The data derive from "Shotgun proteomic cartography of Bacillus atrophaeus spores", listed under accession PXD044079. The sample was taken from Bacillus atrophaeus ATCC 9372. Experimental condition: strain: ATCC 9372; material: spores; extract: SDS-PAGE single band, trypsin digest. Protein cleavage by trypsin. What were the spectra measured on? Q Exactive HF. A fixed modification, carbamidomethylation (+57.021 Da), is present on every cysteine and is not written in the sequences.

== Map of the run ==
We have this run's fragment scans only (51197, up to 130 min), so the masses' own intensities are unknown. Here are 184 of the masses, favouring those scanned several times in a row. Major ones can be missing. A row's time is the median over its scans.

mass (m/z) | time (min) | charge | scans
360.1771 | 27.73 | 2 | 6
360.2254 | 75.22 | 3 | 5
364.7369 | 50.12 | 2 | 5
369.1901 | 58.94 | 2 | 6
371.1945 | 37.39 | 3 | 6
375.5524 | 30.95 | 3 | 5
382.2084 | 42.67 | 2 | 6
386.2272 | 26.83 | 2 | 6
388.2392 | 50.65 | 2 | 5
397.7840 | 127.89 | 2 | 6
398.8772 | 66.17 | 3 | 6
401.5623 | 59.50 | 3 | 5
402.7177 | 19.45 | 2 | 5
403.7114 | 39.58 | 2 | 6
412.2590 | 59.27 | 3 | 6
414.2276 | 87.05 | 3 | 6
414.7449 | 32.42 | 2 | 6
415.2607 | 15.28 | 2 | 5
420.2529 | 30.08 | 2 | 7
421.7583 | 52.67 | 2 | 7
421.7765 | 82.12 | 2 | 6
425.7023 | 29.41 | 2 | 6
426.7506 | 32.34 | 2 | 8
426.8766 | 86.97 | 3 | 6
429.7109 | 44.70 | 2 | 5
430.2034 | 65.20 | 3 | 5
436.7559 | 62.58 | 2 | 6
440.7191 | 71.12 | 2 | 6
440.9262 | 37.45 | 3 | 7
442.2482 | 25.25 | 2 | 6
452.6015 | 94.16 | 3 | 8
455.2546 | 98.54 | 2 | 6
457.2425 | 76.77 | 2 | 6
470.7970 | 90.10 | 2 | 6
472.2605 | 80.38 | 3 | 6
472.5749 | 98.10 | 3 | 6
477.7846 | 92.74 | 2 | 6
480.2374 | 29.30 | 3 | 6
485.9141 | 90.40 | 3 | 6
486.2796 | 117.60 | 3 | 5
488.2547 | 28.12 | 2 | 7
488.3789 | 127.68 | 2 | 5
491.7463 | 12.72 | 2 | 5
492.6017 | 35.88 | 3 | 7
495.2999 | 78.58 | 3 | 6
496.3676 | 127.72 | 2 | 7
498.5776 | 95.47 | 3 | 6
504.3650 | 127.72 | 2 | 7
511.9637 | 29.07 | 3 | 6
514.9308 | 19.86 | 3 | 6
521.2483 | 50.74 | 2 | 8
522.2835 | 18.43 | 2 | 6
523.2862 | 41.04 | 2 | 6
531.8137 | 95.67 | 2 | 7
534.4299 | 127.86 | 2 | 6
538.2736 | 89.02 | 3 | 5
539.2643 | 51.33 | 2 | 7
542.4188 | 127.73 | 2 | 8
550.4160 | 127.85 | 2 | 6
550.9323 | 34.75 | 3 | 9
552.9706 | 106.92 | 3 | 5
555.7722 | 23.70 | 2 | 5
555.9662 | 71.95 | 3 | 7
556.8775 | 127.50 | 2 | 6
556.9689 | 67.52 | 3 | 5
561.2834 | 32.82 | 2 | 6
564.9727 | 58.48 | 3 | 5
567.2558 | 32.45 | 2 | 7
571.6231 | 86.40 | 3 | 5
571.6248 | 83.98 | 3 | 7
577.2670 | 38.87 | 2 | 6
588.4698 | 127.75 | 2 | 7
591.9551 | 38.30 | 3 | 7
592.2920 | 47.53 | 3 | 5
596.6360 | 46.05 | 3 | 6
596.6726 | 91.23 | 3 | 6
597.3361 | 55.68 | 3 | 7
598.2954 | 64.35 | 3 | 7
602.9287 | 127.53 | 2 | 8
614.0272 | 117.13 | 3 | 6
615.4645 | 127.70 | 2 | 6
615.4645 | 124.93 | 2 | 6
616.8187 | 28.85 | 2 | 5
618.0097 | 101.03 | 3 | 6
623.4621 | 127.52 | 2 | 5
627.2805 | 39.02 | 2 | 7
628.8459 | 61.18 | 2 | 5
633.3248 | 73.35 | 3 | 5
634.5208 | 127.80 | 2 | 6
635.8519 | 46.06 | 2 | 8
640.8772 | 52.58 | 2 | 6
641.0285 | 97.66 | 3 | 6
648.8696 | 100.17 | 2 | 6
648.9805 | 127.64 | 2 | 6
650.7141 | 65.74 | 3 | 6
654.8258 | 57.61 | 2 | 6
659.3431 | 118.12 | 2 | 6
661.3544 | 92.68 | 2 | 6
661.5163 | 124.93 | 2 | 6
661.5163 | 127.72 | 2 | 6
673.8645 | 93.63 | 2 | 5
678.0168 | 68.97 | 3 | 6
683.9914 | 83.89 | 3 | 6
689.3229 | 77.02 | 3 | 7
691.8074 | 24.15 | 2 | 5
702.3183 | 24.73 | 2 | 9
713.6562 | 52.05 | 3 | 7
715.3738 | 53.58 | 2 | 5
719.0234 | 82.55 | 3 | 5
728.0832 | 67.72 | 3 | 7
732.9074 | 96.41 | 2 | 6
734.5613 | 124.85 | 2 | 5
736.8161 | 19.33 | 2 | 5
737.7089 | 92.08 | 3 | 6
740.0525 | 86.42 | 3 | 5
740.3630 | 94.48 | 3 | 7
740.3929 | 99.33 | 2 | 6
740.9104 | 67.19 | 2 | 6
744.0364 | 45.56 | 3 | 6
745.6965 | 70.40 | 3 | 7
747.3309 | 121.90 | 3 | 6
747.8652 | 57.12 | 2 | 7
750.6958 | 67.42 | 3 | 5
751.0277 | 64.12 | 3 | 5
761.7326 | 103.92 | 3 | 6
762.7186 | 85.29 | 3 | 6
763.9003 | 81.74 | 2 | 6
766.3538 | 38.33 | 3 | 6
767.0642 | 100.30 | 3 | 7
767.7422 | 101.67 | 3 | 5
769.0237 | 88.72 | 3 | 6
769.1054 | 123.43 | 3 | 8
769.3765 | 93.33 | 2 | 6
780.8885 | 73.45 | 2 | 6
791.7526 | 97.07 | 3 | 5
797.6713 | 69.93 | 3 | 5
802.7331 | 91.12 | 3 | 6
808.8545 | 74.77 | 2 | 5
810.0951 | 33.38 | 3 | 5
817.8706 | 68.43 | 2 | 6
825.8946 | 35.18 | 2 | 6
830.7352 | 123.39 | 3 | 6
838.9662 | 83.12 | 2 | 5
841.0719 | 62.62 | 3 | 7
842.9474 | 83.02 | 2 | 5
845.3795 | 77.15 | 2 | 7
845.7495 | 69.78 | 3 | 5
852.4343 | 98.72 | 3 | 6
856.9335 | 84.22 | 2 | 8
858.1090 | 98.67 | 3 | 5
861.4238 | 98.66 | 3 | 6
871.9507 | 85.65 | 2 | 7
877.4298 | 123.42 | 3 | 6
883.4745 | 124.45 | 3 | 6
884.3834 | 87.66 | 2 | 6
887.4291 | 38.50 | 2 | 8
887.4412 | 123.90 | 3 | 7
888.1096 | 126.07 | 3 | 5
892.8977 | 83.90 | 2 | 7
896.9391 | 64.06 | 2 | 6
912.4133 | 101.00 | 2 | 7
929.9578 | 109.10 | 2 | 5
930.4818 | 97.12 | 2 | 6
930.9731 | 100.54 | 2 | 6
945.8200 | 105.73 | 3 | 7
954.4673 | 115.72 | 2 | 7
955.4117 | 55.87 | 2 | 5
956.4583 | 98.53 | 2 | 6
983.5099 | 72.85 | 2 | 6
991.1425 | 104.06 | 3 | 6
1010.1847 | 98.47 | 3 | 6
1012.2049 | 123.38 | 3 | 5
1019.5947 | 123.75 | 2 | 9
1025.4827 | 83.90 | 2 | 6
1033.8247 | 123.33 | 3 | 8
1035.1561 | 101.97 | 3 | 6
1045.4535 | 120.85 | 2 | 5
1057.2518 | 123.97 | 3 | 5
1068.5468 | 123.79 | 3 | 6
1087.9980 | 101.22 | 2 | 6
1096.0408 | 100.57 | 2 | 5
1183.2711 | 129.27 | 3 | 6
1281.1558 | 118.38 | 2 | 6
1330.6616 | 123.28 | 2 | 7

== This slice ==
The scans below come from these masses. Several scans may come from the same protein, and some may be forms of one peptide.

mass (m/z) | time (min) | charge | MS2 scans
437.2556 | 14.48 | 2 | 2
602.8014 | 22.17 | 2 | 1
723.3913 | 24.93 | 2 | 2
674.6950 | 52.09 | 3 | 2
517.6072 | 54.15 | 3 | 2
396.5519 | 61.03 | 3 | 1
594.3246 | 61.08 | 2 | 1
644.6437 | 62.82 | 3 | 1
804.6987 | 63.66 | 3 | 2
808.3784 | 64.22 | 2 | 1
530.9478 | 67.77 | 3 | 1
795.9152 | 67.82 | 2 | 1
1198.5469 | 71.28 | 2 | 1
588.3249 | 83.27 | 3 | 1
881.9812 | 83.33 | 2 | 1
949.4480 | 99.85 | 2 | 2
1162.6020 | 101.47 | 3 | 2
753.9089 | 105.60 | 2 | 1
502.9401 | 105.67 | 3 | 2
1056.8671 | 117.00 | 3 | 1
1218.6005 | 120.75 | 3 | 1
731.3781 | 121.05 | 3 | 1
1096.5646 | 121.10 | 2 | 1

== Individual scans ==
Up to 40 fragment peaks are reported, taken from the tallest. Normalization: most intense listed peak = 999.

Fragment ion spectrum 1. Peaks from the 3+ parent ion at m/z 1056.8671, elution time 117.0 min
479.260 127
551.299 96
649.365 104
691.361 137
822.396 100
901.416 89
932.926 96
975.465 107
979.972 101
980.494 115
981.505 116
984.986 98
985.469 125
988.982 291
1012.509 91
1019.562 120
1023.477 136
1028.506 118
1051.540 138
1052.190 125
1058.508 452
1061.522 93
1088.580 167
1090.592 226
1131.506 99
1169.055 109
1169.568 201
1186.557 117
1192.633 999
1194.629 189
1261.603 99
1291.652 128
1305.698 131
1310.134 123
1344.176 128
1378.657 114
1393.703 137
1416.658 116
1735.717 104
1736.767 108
Annotation:
- 479.260: y4
- 649.365: y6 +GL
- 1192.633: y11
- 1416.658: b12
- 988.982: b17^2+
- 979.972: b17-18^2+
- 1028.506: b18-18^2+
Sequences that fit: {"DGKLHYEETITEGFDKIPDAFLGLFQGK": "probable, 90%"}

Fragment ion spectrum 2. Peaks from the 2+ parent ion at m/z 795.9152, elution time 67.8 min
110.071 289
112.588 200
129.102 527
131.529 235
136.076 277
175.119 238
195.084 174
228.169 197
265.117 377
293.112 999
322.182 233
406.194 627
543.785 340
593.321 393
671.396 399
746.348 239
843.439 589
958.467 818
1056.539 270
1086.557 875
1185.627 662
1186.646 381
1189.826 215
Annotation:
- 175.119: y1 +R
- 322.182: y2 +F
- 671.396: y5 +VIH
- 843.439: y7 +GD
- 958.467: y8 +D
- 1086.557: y9 +K
- 543.785: y9^2+
- 1185.627: y10 +V
- 593.321: y10^2+
- 293.112: b2 +EY
- 406.194: b3 +I
- 265.117: a2
- 228.169: int. VK
- 110.071: H immonium
- 136.076: Y immonium
Sequences that fit: {"EYIVKDGDVIHFR": "secure, 99%"}

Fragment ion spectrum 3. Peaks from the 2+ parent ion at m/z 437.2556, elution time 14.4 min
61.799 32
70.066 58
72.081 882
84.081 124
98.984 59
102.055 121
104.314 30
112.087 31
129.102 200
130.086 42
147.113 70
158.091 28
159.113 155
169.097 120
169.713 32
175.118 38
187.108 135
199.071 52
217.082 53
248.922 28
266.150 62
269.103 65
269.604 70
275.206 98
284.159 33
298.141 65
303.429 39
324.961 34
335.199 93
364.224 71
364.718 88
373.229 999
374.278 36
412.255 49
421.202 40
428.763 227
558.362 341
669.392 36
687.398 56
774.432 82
Annotation:
- 147.113: y1 +K
- 275.206: y2 +K
- 374.278: y3 +V
- 558.362: y5 +PS
- 687.398: y6 +E
- 774.432: y7 +S
- 187.108: b2 +VS
- 129.102: y1-18
- 130.086: y1-17
- 669.392: y6-18
- 335.199: y6-18^2+
- 169.097: b2-18
- 298.141: b3-18
- 159.113: a2
- 199.071: int. SE-18
- 217.082: int. SE
- 266.150: int. PSV-18
- 284.159: int. PSV
- 412.255: int. PSVK
- 70.066: P immonium
- 72.081: V immonium
- 84.081: K-17 immonium
- 102.055: E immonium
Sequences that fit: {"VSEPSVKK": "secure, 99%"}

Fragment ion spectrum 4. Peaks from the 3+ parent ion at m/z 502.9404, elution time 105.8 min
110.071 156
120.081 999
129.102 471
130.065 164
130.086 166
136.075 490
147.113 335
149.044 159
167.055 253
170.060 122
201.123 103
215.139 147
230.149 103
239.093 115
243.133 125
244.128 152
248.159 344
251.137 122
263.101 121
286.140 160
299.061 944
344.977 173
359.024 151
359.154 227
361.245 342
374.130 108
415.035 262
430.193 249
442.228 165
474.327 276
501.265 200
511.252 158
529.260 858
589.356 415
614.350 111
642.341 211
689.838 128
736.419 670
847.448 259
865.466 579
Annotation:
- 147.113: y1 +K
- 248.159: y2 +T
- 361.245: y3 +L
- 474.327: y4 +I
- 589.356: y5 +D
- 736.419: y6 +F
- 865.466: y7 +E
- 244.128: b2 +DK
- 359.154: b3 +D
- 430.193: b4 +A
- 529.260: b5 +V
- 642.341: b6 +I
- 129.102: y1-18
- 130.086: y1-17
- 230.149: y2-18
- 847.448: y7-18
- 511.252: b5-18
- 501.265: a5
- 614.350: a6
- 215.139: int. LT
- 243.133: int. IE
- 263.101: int. FD
- 286.140: int. DAV
- 120.081: F immonium
Sequences that fit: {"DKDAVIEFDILTK": "secure, 99%"}

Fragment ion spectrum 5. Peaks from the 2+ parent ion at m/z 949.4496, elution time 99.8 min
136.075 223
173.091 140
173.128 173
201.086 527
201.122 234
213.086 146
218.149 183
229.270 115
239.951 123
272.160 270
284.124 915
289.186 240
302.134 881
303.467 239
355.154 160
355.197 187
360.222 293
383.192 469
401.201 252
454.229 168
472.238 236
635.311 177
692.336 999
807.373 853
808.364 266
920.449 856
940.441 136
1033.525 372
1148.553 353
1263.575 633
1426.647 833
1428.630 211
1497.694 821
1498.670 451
Annotation:
- 218.149: y2 +AK
- 289.186: y3 +A
- 360.222: y4 +A
- 692.336: y8
- 920.449: y10 +LD
- 1033.525: y11 +L
- 1148.553: y12 +D
- 1426.647: y14 +YD
- 1497.694: y15 +A
- 201.086: b2 +AE
- 302.134: b3 +T
- 401.201: b4 +V
- 472.238: b5 +A
- 1263.575: b12
- 201.122: y2-17
- 272.160: y3-17
- 284.124: b3-18
- 383.192: b4-18
- 454.229: b5-18
- 173.091: a2
- 940.441: p-18^2+
- 136.075: Y immonium
Sequences that fit: {"AETVAYDDLLDGGSMAAAK": "secure, 99%"}

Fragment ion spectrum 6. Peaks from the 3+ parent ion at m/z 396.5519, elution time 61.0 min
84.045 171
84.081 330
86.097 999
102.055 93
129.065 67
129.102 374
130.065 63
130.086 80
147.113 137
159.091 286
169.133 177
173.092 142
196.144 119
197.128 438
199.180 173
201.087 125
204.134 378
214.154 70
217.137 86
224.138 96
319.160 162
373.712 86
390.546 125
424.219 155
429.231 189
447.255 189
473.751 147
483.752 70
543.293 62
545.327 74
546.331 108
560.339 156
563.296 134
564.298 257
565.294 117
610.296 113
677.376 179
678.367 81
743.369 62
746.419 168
Annotation:
- 147.113: y1 +K
- 204.134: y2 +G
- 319.160: y3 +D
- 447.255: y4 +K
- 560.339: y5 +L
- 746.419: y6 +W
- 373.712: y6^2+
- 473.751: y8^2+ +AE
- 129.102: y1-18
- 130.086: y1-17
- 429.231: y7-18^2+
- 224.138: b2-18
- 424.219: b4-18
- 610.296: b5-18
- 483.752: b8-18^2+
- 214.154: a2
- 390.546: p-18^3+
- 173.092: int. AE-28
- 201.087: int. AE
- 543.293: int. WLKD
- 84.045: E-18 immonium
- 84.081: K-17 immonium
- 86.097: L/I immonium
- 102.055: E immonium
- 159.091: W immonium
Sequences that fit: {"QLAEWLKDGK": "secure, 99%"}

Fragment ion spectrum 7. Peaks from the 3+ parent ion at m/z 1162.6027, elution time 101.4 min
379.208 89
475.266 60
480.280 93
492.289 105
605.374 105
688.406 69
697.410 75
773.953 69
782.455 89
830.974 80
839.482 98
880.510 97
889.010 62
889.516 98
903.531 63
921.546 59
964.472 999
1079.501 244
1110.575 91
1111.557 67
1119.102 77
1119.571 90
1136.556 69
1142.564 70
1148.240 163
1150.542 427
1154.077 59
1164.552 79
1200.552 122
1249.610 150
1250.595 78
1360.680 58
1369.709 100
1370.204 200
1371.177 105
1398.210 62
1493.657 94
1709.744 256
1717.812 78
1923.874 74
Annotation:
- 480.280: y4
- 964.472: y9
- 1079.501: y10 +D
- 1150.542: y11 +A
- 1249.610: y12 +V
- 1493.657: y14 +DE
- 1709.744: y16 +SE
- 379.208: b3 +QLH
- 492.289: b4 +L
- 605.374: b5 +L
- 921.546: b8 +TSK
- 697.410: b12^2+
- 782.455: b14^2+ +VA
- 839.482: b15^2+ +N
- 889.010: b16^2+ +V
- 1119.102: b20^2+
- 475.266: b4-17
- 688.406: b6-18
- 903.531: b8-18
- 773.953: b14-17^2+
- 830.974: b15-17^2+
- 880.510: b16-17^2+
- 1110.575: b20-17^2+
- 889.516: b16^2+ 13C
Sequences that fit: {"QLHLLTSKPVLYVANVSEDEVADPSGNEYVAK": "probable, 90%"}

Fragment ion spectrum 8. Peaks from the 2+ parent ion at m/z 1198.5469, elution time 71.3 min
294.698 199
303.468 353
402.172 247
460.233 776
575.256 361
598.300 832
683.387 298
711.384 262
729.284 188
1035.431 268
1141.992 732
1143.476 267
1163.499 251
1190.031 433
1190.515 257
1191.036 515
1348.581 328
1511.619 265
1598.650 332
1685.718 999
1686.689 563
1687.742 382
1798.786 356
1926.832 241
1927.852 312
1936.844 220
Annotation:
- 460.233: y4
- 575.256: y5 +D
- 1163.499: y10
- 1348.581: y12 +NA
- 1511.619: y13 +Y
- 1598.650: y14 +S
- 1685.718: y15 +S
- 1798.786: y16 +I
- 1926.832: y18 +GA
- 1141.992: y21^2+ +PVC
- 598.300: b6
- 711.384: b7 +I
- 1936.844: b18
- 1035.431: y19-17^2+
- 683.387: a7
- 1190.031: p-17^2+
- 1927.852: y18 13C
Sequences that fit: {"IPVCGAISSYNAESEKDDMGPR": "probable, 90%"}

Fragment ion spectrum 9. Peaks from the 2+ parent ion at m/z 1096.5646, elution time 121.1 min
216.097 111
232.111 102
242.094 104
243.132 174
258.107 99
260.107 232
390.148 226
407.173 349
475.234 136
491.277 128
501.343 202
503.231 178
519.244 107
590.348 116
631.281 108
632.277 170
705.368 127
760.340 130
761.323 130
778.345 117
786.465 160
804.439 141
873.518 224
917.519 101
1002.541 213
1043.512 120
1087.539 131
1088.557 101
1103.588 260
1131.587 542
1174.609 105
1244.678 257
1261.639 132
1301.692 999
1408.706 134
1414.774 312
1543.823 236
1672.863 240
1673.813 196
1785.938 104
Annotation:
- 501.343: y4
- 786.465: y7 +GLD
- 873.518: y8 +S
- 1002.541: y9 +E
- 1131.587: y10 +E
- 1244.678: y11 +I
- 1301.692: y12 +G
- 1414.774: y13 +L
- 1543.823: y14 +E
- 1672.863: y15 +E
- 1785.938: y16 +L
- 260.107: b2 +QM
- 407.173: b3 +F
- 778.345: b6 +LEE
- 242.094: b2-18
- 390.148: b3-17
- 503.231: b4-17
- 631.281: b5-18
- 632.277: b5-17
- 760.340: b6-18
- 761.323: b6-17
- 1043.512: b9-18
- 232.111: a2
- 1087.539: p-18^2+
- 243.132: int. LE
- 519.244: int. FLEE
Sequences that fit: {"QMFLEELGIEESGLDQLIK": "secure, 99%"}

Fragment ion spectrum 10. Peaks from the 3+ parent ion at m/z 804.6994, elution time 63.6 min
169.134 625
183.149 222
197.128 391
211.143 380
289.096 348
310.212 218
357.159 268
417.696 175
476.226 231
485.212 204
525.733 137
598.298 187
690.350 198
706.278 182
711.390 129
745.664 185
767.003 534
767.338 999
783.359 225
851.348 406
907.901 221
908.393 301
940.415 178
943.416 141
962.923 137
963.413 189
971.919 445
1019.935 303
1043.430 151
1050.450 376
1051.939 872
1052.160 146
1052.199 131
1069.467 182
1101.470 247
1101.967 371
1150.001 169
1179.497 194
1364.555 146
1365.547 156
Compared with scan 8, the neutral mass is about 16.00 Da heavier. The peaks in common include that scan's b6 and b7. Moved by the same mass, divided by the ion's charge: scan 8's y4 to 476.226, y10 to 1179.497, y12 to 1364.555, y21^2+ to 1150.001.
Annotation:
- 476.226: y4
- 706.278: y6 +DD
- 417.696: y7^2+ +K
- 963.413: y8 +E
- 1050.450: y9 +S
- 525.733: y9^2+
- 1179.497: y10 +E
- 1364.555: y12 +NA
- 851.348: y15^2+ +SSY
- 907.901: y16^2+ +I
- 943.416: y17^2+ +A
- 971.919: y18^2+ +G
- 1051.939: y19^2+ +C
- 1101.470: y20^2+ +V
- 1150.001: y21^2+ +P
- 767.003: y21^3+
- 211.143: b2 +IP
- 310.212: b3 +V
- 598.298: b6 +CGA
- 711.390: b7 +I
- 962.923: y18-18^2+
- 1019.935: y19-64^2+
- 1043.430: y19-17^2+
- 1069.467: y20-64^2+
- 183.149: a2
- 783.359: p-64^3+
- 169.134: int. PV-28
- 197.128: int. PV
- 289.096: int. CGA
- 357.159: int. PVC
- 767.338: y21^3+ 13C
- 1101.967: y20^2+ 13C
- 1365.547: y12 13C
Sequences that fit: {"IPVCGAISSYNAESEKDDM[Oxidation]GPR": "secure, 99%"}

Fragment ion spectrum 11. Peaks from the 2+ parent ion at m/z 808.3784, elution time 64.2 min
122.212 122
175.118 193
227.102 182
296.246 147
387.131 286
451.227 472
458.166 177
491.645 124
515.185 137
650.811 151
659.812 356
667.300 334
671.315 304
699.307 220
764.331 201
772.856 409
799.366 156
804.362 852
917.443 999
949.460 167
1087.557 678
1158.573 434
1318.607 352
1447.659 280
Annotation:
- 175.118: y1 +R
- 451.227: y3 +FE
- 667.300: y5 +TD
- 804.362: y6 +H
- 917.443: y7 +I
- 1087.557: y9 +GI
- 1158.573: y10 +A
- 1318.607: y11 +C
- 659.812: y11^2+
- 1447.659: y12 +E
- 772.856: y13^2+ +P
- 458.166: b4
- 699.307: b7 +AGI
- 949.460: b9 +IH
- 650.811: y11-18^2+
- 764.331: y13-17^2+
- 671.315: a7
- 799.366: p-18^2+
- 227.102: int. PE
- 387.131: int. PEC
- 515.185: int. PECAG
Sequences that fit: {"APECAGIIHTDFER": "secure, 99%"}

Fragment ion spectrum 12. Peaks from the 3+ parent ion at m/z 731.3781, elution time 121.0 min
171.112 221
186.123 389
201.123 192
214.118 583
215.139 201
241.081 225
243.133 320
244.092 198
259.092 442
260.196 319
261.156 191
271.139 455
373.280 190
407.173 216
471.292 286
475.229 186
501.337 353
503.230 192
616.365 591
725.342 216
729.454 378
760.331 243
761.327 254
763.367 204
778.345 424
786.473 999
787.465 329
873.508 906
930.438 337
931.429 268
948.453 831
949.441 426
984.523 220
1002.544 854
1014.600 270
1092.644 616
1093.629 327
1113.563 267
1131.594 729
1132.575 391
Same neutral mass as scan 9, in a different charge state and at about the same time. Shared peaks include that scan's b3, b6, y4, y7, y8, y9 and y10.
Annotation:
- 260.196: y2 +IK
- 373.280: y3 +L
- 501.337: y4 +Q
- 616.365: y5 +D
- 729.454: y6 +L
- 786.473: y7 +G
- 873.508: y8 +S
- 1002.544: y9 +E
- 1131.594: y10 +E
- 407.173: b3 +QMF
- 778.345: b6 +LEE
- 948.453: b8 +LG
- 984.523: y9-18
- 1113.563: y10-18
- 503.230: b4-17
- 760.331: b6-18
- 761.327: b6-17
- 930.438: b8-18
- 931.429: b8-17
- 171.112: int. LG
- 215.139: int. LE-28
- 241.081: int. EE-18
- 243.133: int. LE
- 244.092: int. DQ
- 259.092: int. EE
Sequences that fit: {"QMFLEELGIEESGLDQLIK": "secure, 99%"}

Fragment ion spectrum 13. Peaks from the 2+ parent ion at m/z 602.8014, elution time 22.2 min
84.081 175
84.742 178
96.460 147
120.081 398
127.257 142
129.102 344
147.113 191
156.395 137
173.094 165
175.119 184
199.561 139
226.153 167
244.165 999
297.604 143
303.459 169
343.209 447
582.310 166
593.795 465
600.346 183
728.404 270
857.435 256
Annotation:
- 175.119: y1 +R
- 343.209: y3 +PA
- 600.346: y5 +EK
- 728.404: y6 +Q
- 173.094: a2
- 593.795: p-18^2+
- 226.153: int. KP
- 84.081: K-17 immonium
- 120.081: F immonium
Sequences that fit: {"EAFEQEKPAR": "secure, 99%"}

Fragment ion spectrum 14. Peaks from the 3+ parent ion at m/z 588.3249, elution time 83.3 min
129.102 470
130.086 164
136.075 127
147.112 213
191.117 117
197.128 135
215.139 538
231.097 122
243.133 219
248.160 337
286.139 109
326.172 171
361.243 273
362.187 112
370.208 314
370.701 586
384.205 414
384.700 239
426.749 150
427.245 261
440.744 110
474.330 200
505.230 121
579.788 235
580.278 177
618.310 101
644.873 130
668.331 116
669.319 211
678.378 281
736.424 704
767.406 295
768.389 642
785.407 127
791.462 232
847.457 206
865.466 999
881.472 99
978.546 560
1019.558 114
Relative to scan 4, the neutral mass is about 256.15 Da heavier. Recurring here: that scan's y1, y2, y3, y4, y6 and y7. Shifted by that mass: that scan's b5 to 785.407 (b7 here).
Annotation:
- 147.112: y1 +K
- 248.160: y2 +T
- 361.243: y3 +L
- 474.330: y4 +I
- 736.424: y6 +FD
- 865.466: y7 +E
- 978.546: y8 +I
- 785.407: b7
- 129.102: y1-18
- 130.086: y1-17
- 847.457: y7-18
- 668.331: b6-18
- 669.319: b6-17
- 767.406: b7-18
- 768.389: b7-17
- 384.205: b7-18^2+
- 384.700: b7-17^2+
- 881.472: b8-17
- 440.744: b8-18^2+
- 197.128: int. LT-18
- 215.139: int. LT
- 243.133: int. IE
- 286.139: int. DAV
- 505.230: int. IEFD
Sequences that fit: {"QKDKDAVIEFDILTK": "secure, 99%"}

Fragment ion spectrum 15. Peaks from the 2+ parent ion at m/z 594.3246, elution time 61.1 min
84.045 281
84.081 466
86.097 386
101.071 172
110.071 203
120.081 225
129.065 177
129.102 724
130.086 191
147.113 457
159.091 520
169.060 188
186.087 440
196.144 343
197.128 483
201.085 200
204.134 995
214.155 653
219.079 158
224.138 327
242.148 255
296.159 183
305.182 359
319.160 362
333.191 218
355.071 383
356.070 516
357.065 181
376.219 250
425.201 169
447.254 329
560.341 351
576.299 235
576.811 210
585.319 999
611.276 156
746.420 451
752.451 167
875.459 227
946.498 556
Same neutral mass as scan 6, at another charge and at about the same time. Shared peaks include scan 6's y1, y2, y3, y4, y5 and y6.
Annotation:
- 147.113: y1 +K
- 204.134: y2 +G
- 319.160: y3 +D
- 447.254: y4 +K
- 560.341: y5 +L
- 746.420: y6 +W
- 875.459: y7 +E
- 946.498: y8 +A
- 242.148: b2 +QL
- 129.102: y1-18
- 130.086: y1-17
- 224.138: b2-18
- 296.159: b3-17
- 425.201: b4-17
- 611.276: b5-17
- 101.071: a1
- 214.155: a2
- 585.319: p-18^2+
- 201.085: int. AE
- 84.045: E-18 immonium
- 84.081: K-17 immonium
- 86.097: L/I immonium
- 159.091: W immonium
Sequences that fit: {"QLAEWLKDGK": "secure, 99%"}

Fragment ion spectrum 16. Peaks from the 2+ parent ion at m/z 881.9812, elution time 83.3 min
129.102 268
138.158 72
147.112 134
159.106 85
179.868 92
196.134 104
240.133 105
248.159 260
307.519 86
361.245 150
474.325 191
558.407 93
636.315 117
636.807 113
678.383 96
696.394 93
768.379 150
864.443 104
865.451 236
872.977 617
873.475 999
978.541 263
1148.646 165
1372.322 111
The same neutral mass as scan 14, at another charge and at about the same time. Shared peaks include that scan's y1, y2, y3, y4, y7 and y8.
Annotation:
- 147.112: y1 +K
- 248.159: y2 +T
- 361.245: y3 +L
- 474.325: y4 +I
- 865.451: y7 +EFD
- 978.541: y8 +I
- 1148.646: y10 +AV
- 696.394: y12^2+ +KD
- 129.102: y1-18
- 240.133: b2-17
- 768.379: b7-17
- 636.315: b11-18^2+
- 636.807: b11-17^2+
- 872.977: p-18^2+
- 873.475: p-17^2+
Sequences that fit: {"QKDKDAVIEFDILTK": "secure, 99%"}

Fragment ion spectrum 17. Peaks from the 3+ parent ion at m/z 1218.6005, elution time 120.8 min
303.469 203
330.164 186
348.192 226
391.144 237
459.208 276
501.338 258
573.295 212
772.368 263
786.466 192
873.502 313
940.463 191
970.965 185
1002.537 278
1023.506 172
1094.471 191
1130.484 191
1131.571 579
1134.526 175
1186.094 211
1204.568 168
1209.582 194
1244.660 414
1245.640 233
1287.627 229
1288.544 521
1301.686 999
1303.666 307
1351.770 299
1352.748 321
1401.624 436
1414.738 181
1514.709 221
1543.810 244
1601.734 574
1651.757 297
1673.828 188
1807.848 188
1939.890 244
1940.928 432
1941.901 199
Annotation:
- 501.338: y4
- 786.466: y7 +GLD
- 873.502: y8 +S
- 1002.537: y9 +E
- 1131.571: y10 +E
- 1244.660: y11 +I
- 1301.686: y12 +G
- 1543.810: y14 +EL
- 330.164: b3 +IES
- 459.208: b4 +E
- 772.368: b7 +IAE
Sequences that fit: {"IESEIAELEGDEKQM[Oxidation]FLEELGIEESGLDQLIK selected as M+3": "favoured, 65%", "IESEIAELEGDEKQ[Deamidated]M[Oxidation]FLEELGIEESGLDQLIK selected as M+2": "outside chance, 25%"}
The extra dalton could be deamidation or an isotope peak.

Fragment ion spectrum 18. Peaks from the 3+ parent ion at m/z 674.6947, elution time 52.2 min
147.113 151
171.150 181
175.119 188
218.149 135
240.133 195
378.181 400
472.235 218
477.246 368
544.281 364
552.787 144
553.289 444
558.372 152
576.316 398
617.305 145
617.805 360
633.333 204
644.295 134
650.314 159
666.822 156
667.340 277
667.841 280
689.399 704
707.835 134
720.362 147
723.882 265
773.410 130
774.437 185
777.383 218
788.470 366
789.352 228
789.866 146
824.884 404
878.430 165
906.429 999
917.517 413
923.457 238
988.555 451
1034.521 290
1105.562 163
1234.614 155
Annotation:
- 147.113: y1 +K
- 218.149: y2 +A
- 378.181: y3 +C
- 477.246: y4 +V
- 576.316: y5 +V
- 689.399: y6 +I
- 788.470: y7 +V
- 917.517: y8 +E
- 988.555: y9 +A
- 633.333: b5
- 720.362: b6 +S
- 777.383: b7 +G
- 906.429: b8 +E
- 1034.521: b9 +K
- 1105.562: b10 +A
- 553.289: b10^2+
- 1234.614: b11 +E
- 617.805: b11^2+
- 667.340: b12^2+ +V
- 723.882: b13^2+ +I
- 773.410: b14^2+ +V
- 544.281: b4-18
- 878.430: a8
- 667.841: b12^2+ 13C
Sequences that fit: {"IREYASGEKAEVIVVCAK": "secure, 99%"}

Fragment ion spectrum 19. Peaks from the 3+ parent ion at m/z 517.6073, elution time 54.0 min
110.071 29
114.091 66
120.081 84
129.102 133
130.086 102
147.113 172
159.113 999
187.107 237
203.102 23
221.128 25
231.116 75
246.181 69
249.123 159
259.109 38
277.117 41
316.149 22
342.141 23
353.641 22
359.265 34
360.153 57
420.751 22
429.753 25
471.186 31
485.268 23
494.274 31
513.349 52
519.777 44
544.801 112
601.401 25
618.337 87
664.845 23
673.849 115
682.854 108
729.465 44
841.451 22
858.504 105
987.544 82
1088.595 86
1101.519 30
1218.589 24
Annotation:
- 147.113: y1 +K
- 246.181: y2 +V
- 359.265: y3 +L
- 601.401: y5 +NK
- 729.465: y6 +Q
- 858.504: y7 +E
- 429.753: y7^2+
- 987.544: y8 +E
- 494.274: y8^2+
- 1088.595: y9 +T
- 544.801: y9^2+
- 618.337: y10^2+ +F
- 682.854: y11^2+ +E
- 187.107: b2 +SV
- 316.149: b3 +E
- 129.102: y1-18
- 130.086: y1-17
- 420.751: y7-18^2+
- 485.268: y8-18^2+
- 673.849: y11-18^2+
- 159.113: a2
- 221.128: int. FT-28
- 249.123: int. FT
- 259.109: int. EF-18
- 277.117: int. EF
- 120.081: F immonium
Sequences that fit: {"SVEFTEEQNKLVK": "secure, 99%"}

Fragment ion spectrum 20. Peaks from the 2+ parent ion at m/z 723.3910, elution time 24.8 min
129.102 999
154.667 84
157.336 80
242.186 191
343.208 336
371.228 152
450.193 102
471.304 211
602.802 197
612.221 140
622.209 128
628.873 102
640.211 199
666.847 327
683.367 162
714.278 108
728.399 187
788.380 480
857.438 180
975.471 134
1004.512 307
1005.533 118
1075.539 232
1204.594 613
Annotation:
- 343.208: y3 +PAR
- 471.304: y4 +K
- 728.399: y6 +QE
- 857.438: y7 +E
- 1004.512: y8 +F
- 1075.539: y9 +A
- 1204.594: y10 +E
- 602.802: y10^2+
- 666.847: y11^2+ +K
- 242.186: b2 +LK
- 371.228: b3 +E
- 975.471: b8
Sequences that fit: {"LKEAFEQEKPAR": "secure, 99%"}

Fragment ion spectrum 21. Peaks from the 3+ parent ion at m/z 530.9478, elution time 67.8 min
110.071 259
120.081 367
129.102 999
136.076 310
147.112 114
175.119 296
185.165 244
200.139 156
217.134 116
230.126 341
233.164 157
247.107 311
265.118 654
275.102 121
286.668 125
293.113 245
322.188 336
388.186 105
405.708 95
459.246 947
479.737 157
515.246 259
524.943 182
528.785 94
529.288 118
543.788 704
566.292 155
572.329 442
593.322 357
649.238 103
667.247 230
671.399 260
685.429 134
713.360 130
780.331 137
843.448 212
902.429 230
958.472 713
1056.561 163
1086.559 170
Same neutral mass as scan 2, in a different charge state and at about the same time. Shared peaks include that scan's y1, y2, y5, y7, y8, y9, y9^2+ and y10^2+.
Annotation:
- 175.119: y1 +R
- 322.188: y2 +F
- 459.246: y3 +H
- 230.126: y3^2+
- 572.329: y4 +I
- 286.668: y4^2+
- 671.399: y5 +V
- 843.448: y7 +GD
- 958.472: y8 +D
- 479.737: y8^2+
- 1086.559: y9 +K
- 543.788: y9^2+
- 593.322: y10^2+ +V
- 293.113: b2 +EY
- 275.102: b2-18
- 388.186: b3-18
- 902.429: b8-18
- 265.118: a2
- 524.943: p-18^3+
- 110.071: H immonium
- 120.081: F immonium
- 136.076: Y immonium
Sequences that fit: {"EYIVKDGDVIHFR": "secure, 99%"}

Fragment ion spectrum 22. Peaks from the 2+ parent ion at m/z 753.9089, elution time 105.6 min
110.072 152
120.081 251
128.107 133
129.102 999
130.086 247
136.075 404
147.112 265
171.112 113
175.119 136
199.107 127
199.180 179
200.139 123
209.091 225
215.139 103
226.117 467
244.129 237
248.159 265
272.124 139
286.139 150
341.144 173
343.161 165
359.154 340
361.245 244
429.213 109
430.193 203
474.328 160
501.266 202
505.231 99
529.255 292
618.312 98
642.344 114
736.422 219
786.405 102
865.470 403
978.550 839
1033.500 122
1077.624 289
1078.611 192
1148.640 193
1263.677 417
The same neutral mass as scan 4, at another charge and at about the same time. Shared peaks include scan 4's b5, b6, y1, y2, y3, y4, y6 and y7.
Annotation:
- 147.112: y1 +K
- 248.159: y2 +T
- 361.245: y3 +L
- 474.328: y4 +I
- 736.422: y6 +FD
- 865.470: y7 +E
- 978.550: y8 +I
- 1077.624: y9 +V
- 1148.640: y10 +A
- 1263.677: y11 +D
- 244.129: b2 +DK
- 359.154: b3 +D
- 430.193: b4 +A
- 529.255: b5 +V
- 642.344: b6 +I
- 1033.500: b9 +EFD
- 129.102: y1-18
- 130.086: y1-17
- 226.117: b2-18
- 341.144: b3-18
- 501.266: a5
- 171.112: int. AV
- 215.139: int. LT
- 286.139: int. DAV
- 505.231: int. IEFD
- 120.081: F immonium
Sequences that fit: {"DKDAVIEFDILTK": "secure, 99%"}

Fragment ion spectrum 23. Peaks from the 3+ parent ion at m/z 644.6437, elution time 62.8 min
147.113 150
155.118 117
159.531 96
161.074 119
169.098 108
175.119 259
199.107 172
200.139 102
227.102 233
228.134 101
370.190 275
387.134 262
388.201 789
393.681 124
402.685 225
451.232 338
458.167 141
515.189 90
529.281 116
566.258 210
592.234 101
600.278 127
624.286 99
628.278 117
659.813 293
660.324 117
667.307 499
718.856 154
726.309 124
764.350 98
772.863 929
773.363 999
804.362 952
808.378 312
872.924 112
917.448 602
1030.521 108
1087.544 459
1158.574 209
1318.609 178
Compared with scan 11, the neutral mass is about 316.17 Da heavier. Shared peaks include that scan's y5, y6, y7, y9, y10, y11, y11^2+ and y13^2+.
Annotation:
- 175.119: y1 +R
- 451.232: y3 +FE
- 566.258: y4 +D
- 667.307: y5 +T
- 804.362: y6 +H
- 402.685: y6^2+
- 917.448: y7 +I
- 1030.521: y8 +I
- 1087.544: y9 +G
- 1158.574: y10 +A
- 1318.609: y11 +C
- 659.813: y11^2+
- 772.863: y13^2+ +PE
- 808.378: y14^2+ +A
- 388.201: b4
- 393.681: y6-18^2+
- 764.350: y13-17^2+
- 370.190: b4-18
- 161.074: a2
- 169.098: int. AP
- 199.107: int. PE-28
- 200.139: int. KA
- 227.102: int. PE
- 387.134: int. PEC
- 458.167: int. APEC
- 515.189: int. PECAG
- 628.278: int. PECAGI
- 773.363: y13^2+ 13C
Sequences that fit: {"GMKAPECAGIIHTDFER": "secure, 99%"}

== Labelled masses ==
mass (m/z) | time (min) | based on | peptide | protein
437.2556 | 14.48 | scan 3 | VSEPSVKK | Oxidoreductase (A0ABM5LU34)
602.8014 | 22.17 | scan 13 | EAFEQEKPAR | ychF
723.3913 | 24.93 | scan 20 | LKEAFEQEKPAR | ychF
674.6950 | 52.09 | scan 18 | IREYASGEKAEVIVVCAK | ychF
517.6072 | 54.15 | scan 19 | SVEFTEEQNKLVK | ychF
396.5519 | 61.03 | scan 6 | QLAEWLKDGK | Oxidoreductase (A0ABM5LU34)
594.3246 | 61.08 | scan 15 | QLAEWLKDGK | Oxidoreductase (A0ABM5LU34)
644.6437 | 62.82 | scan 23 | GMKAPECAGIIHTDFER | ychF
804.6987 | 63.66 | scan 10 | IPVCGAISSYNAESEKDDM[Oxidation]GPR | Oxidoreductase (A0ABM5LU34)
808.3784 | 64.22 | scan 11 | APECAGIIHTDFER | ychF
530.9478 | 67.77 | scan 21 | EYIVKDGDVIHFR | ychF
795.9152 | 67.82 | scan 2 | EYIVKDGDVIHFR | ychF
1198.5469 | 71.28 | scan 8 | IPVCGAISSYNAESEKDDMGPR | Oxidoreductase (A0ABM5LU34)
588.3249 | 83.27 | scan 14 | QKDKDAVIEFDILTK | ychF
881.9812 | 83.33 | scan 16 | QKDKDAVIEFDILTK | ychF
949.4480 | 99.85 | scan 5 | AETVAYDDLLDGGSMAAAK | ychF
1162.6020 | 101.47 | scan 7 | QLHLLTSKPVLYVANVSEDEVADPSGNEYVAK | ychF
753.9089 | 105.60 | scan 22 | DKDAVIEFDILTK | ychF
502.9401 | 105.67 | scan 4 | DKDAVIEFDILTK | ychF
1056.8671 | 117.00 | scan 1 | DGKLHYEETITEGFDKIPDAFLGLFQGK | Oxidoreductase (A0ABM5LU34)
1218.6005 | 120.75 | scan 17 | IESEIAELEGDEKQM[Oxidation]FLEELGIEESGLDQLIK selected as M+3 (uncertain) | ychF
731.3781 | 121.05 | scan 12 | QMFLEELGIEESGLDQLIK | ychF
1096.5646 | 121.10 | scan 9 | QMFLEELGIEESGLDQLIK | ychF

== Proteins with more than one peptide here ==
- Scans 1, 3, 6, 8, 10 and 15: 4 peptides of Oxidoreductase (BATR1942_01325, A0ABM5LU34). These scans cover residues 242-263, 293-327 and 336-343 of its 343 residues.
- Scans 2, 4, 5, 7, 9, 11, 12, 13, 14, 16, 17, 18, 19, 20, 21, 22 and 23: 13 peptides of Ribosome-binding ATPase YchF (ychF, A0ABN3ZF30). These scans cover residues 153-274, 301-317, 322-340 and 351-363 of its 366 residues.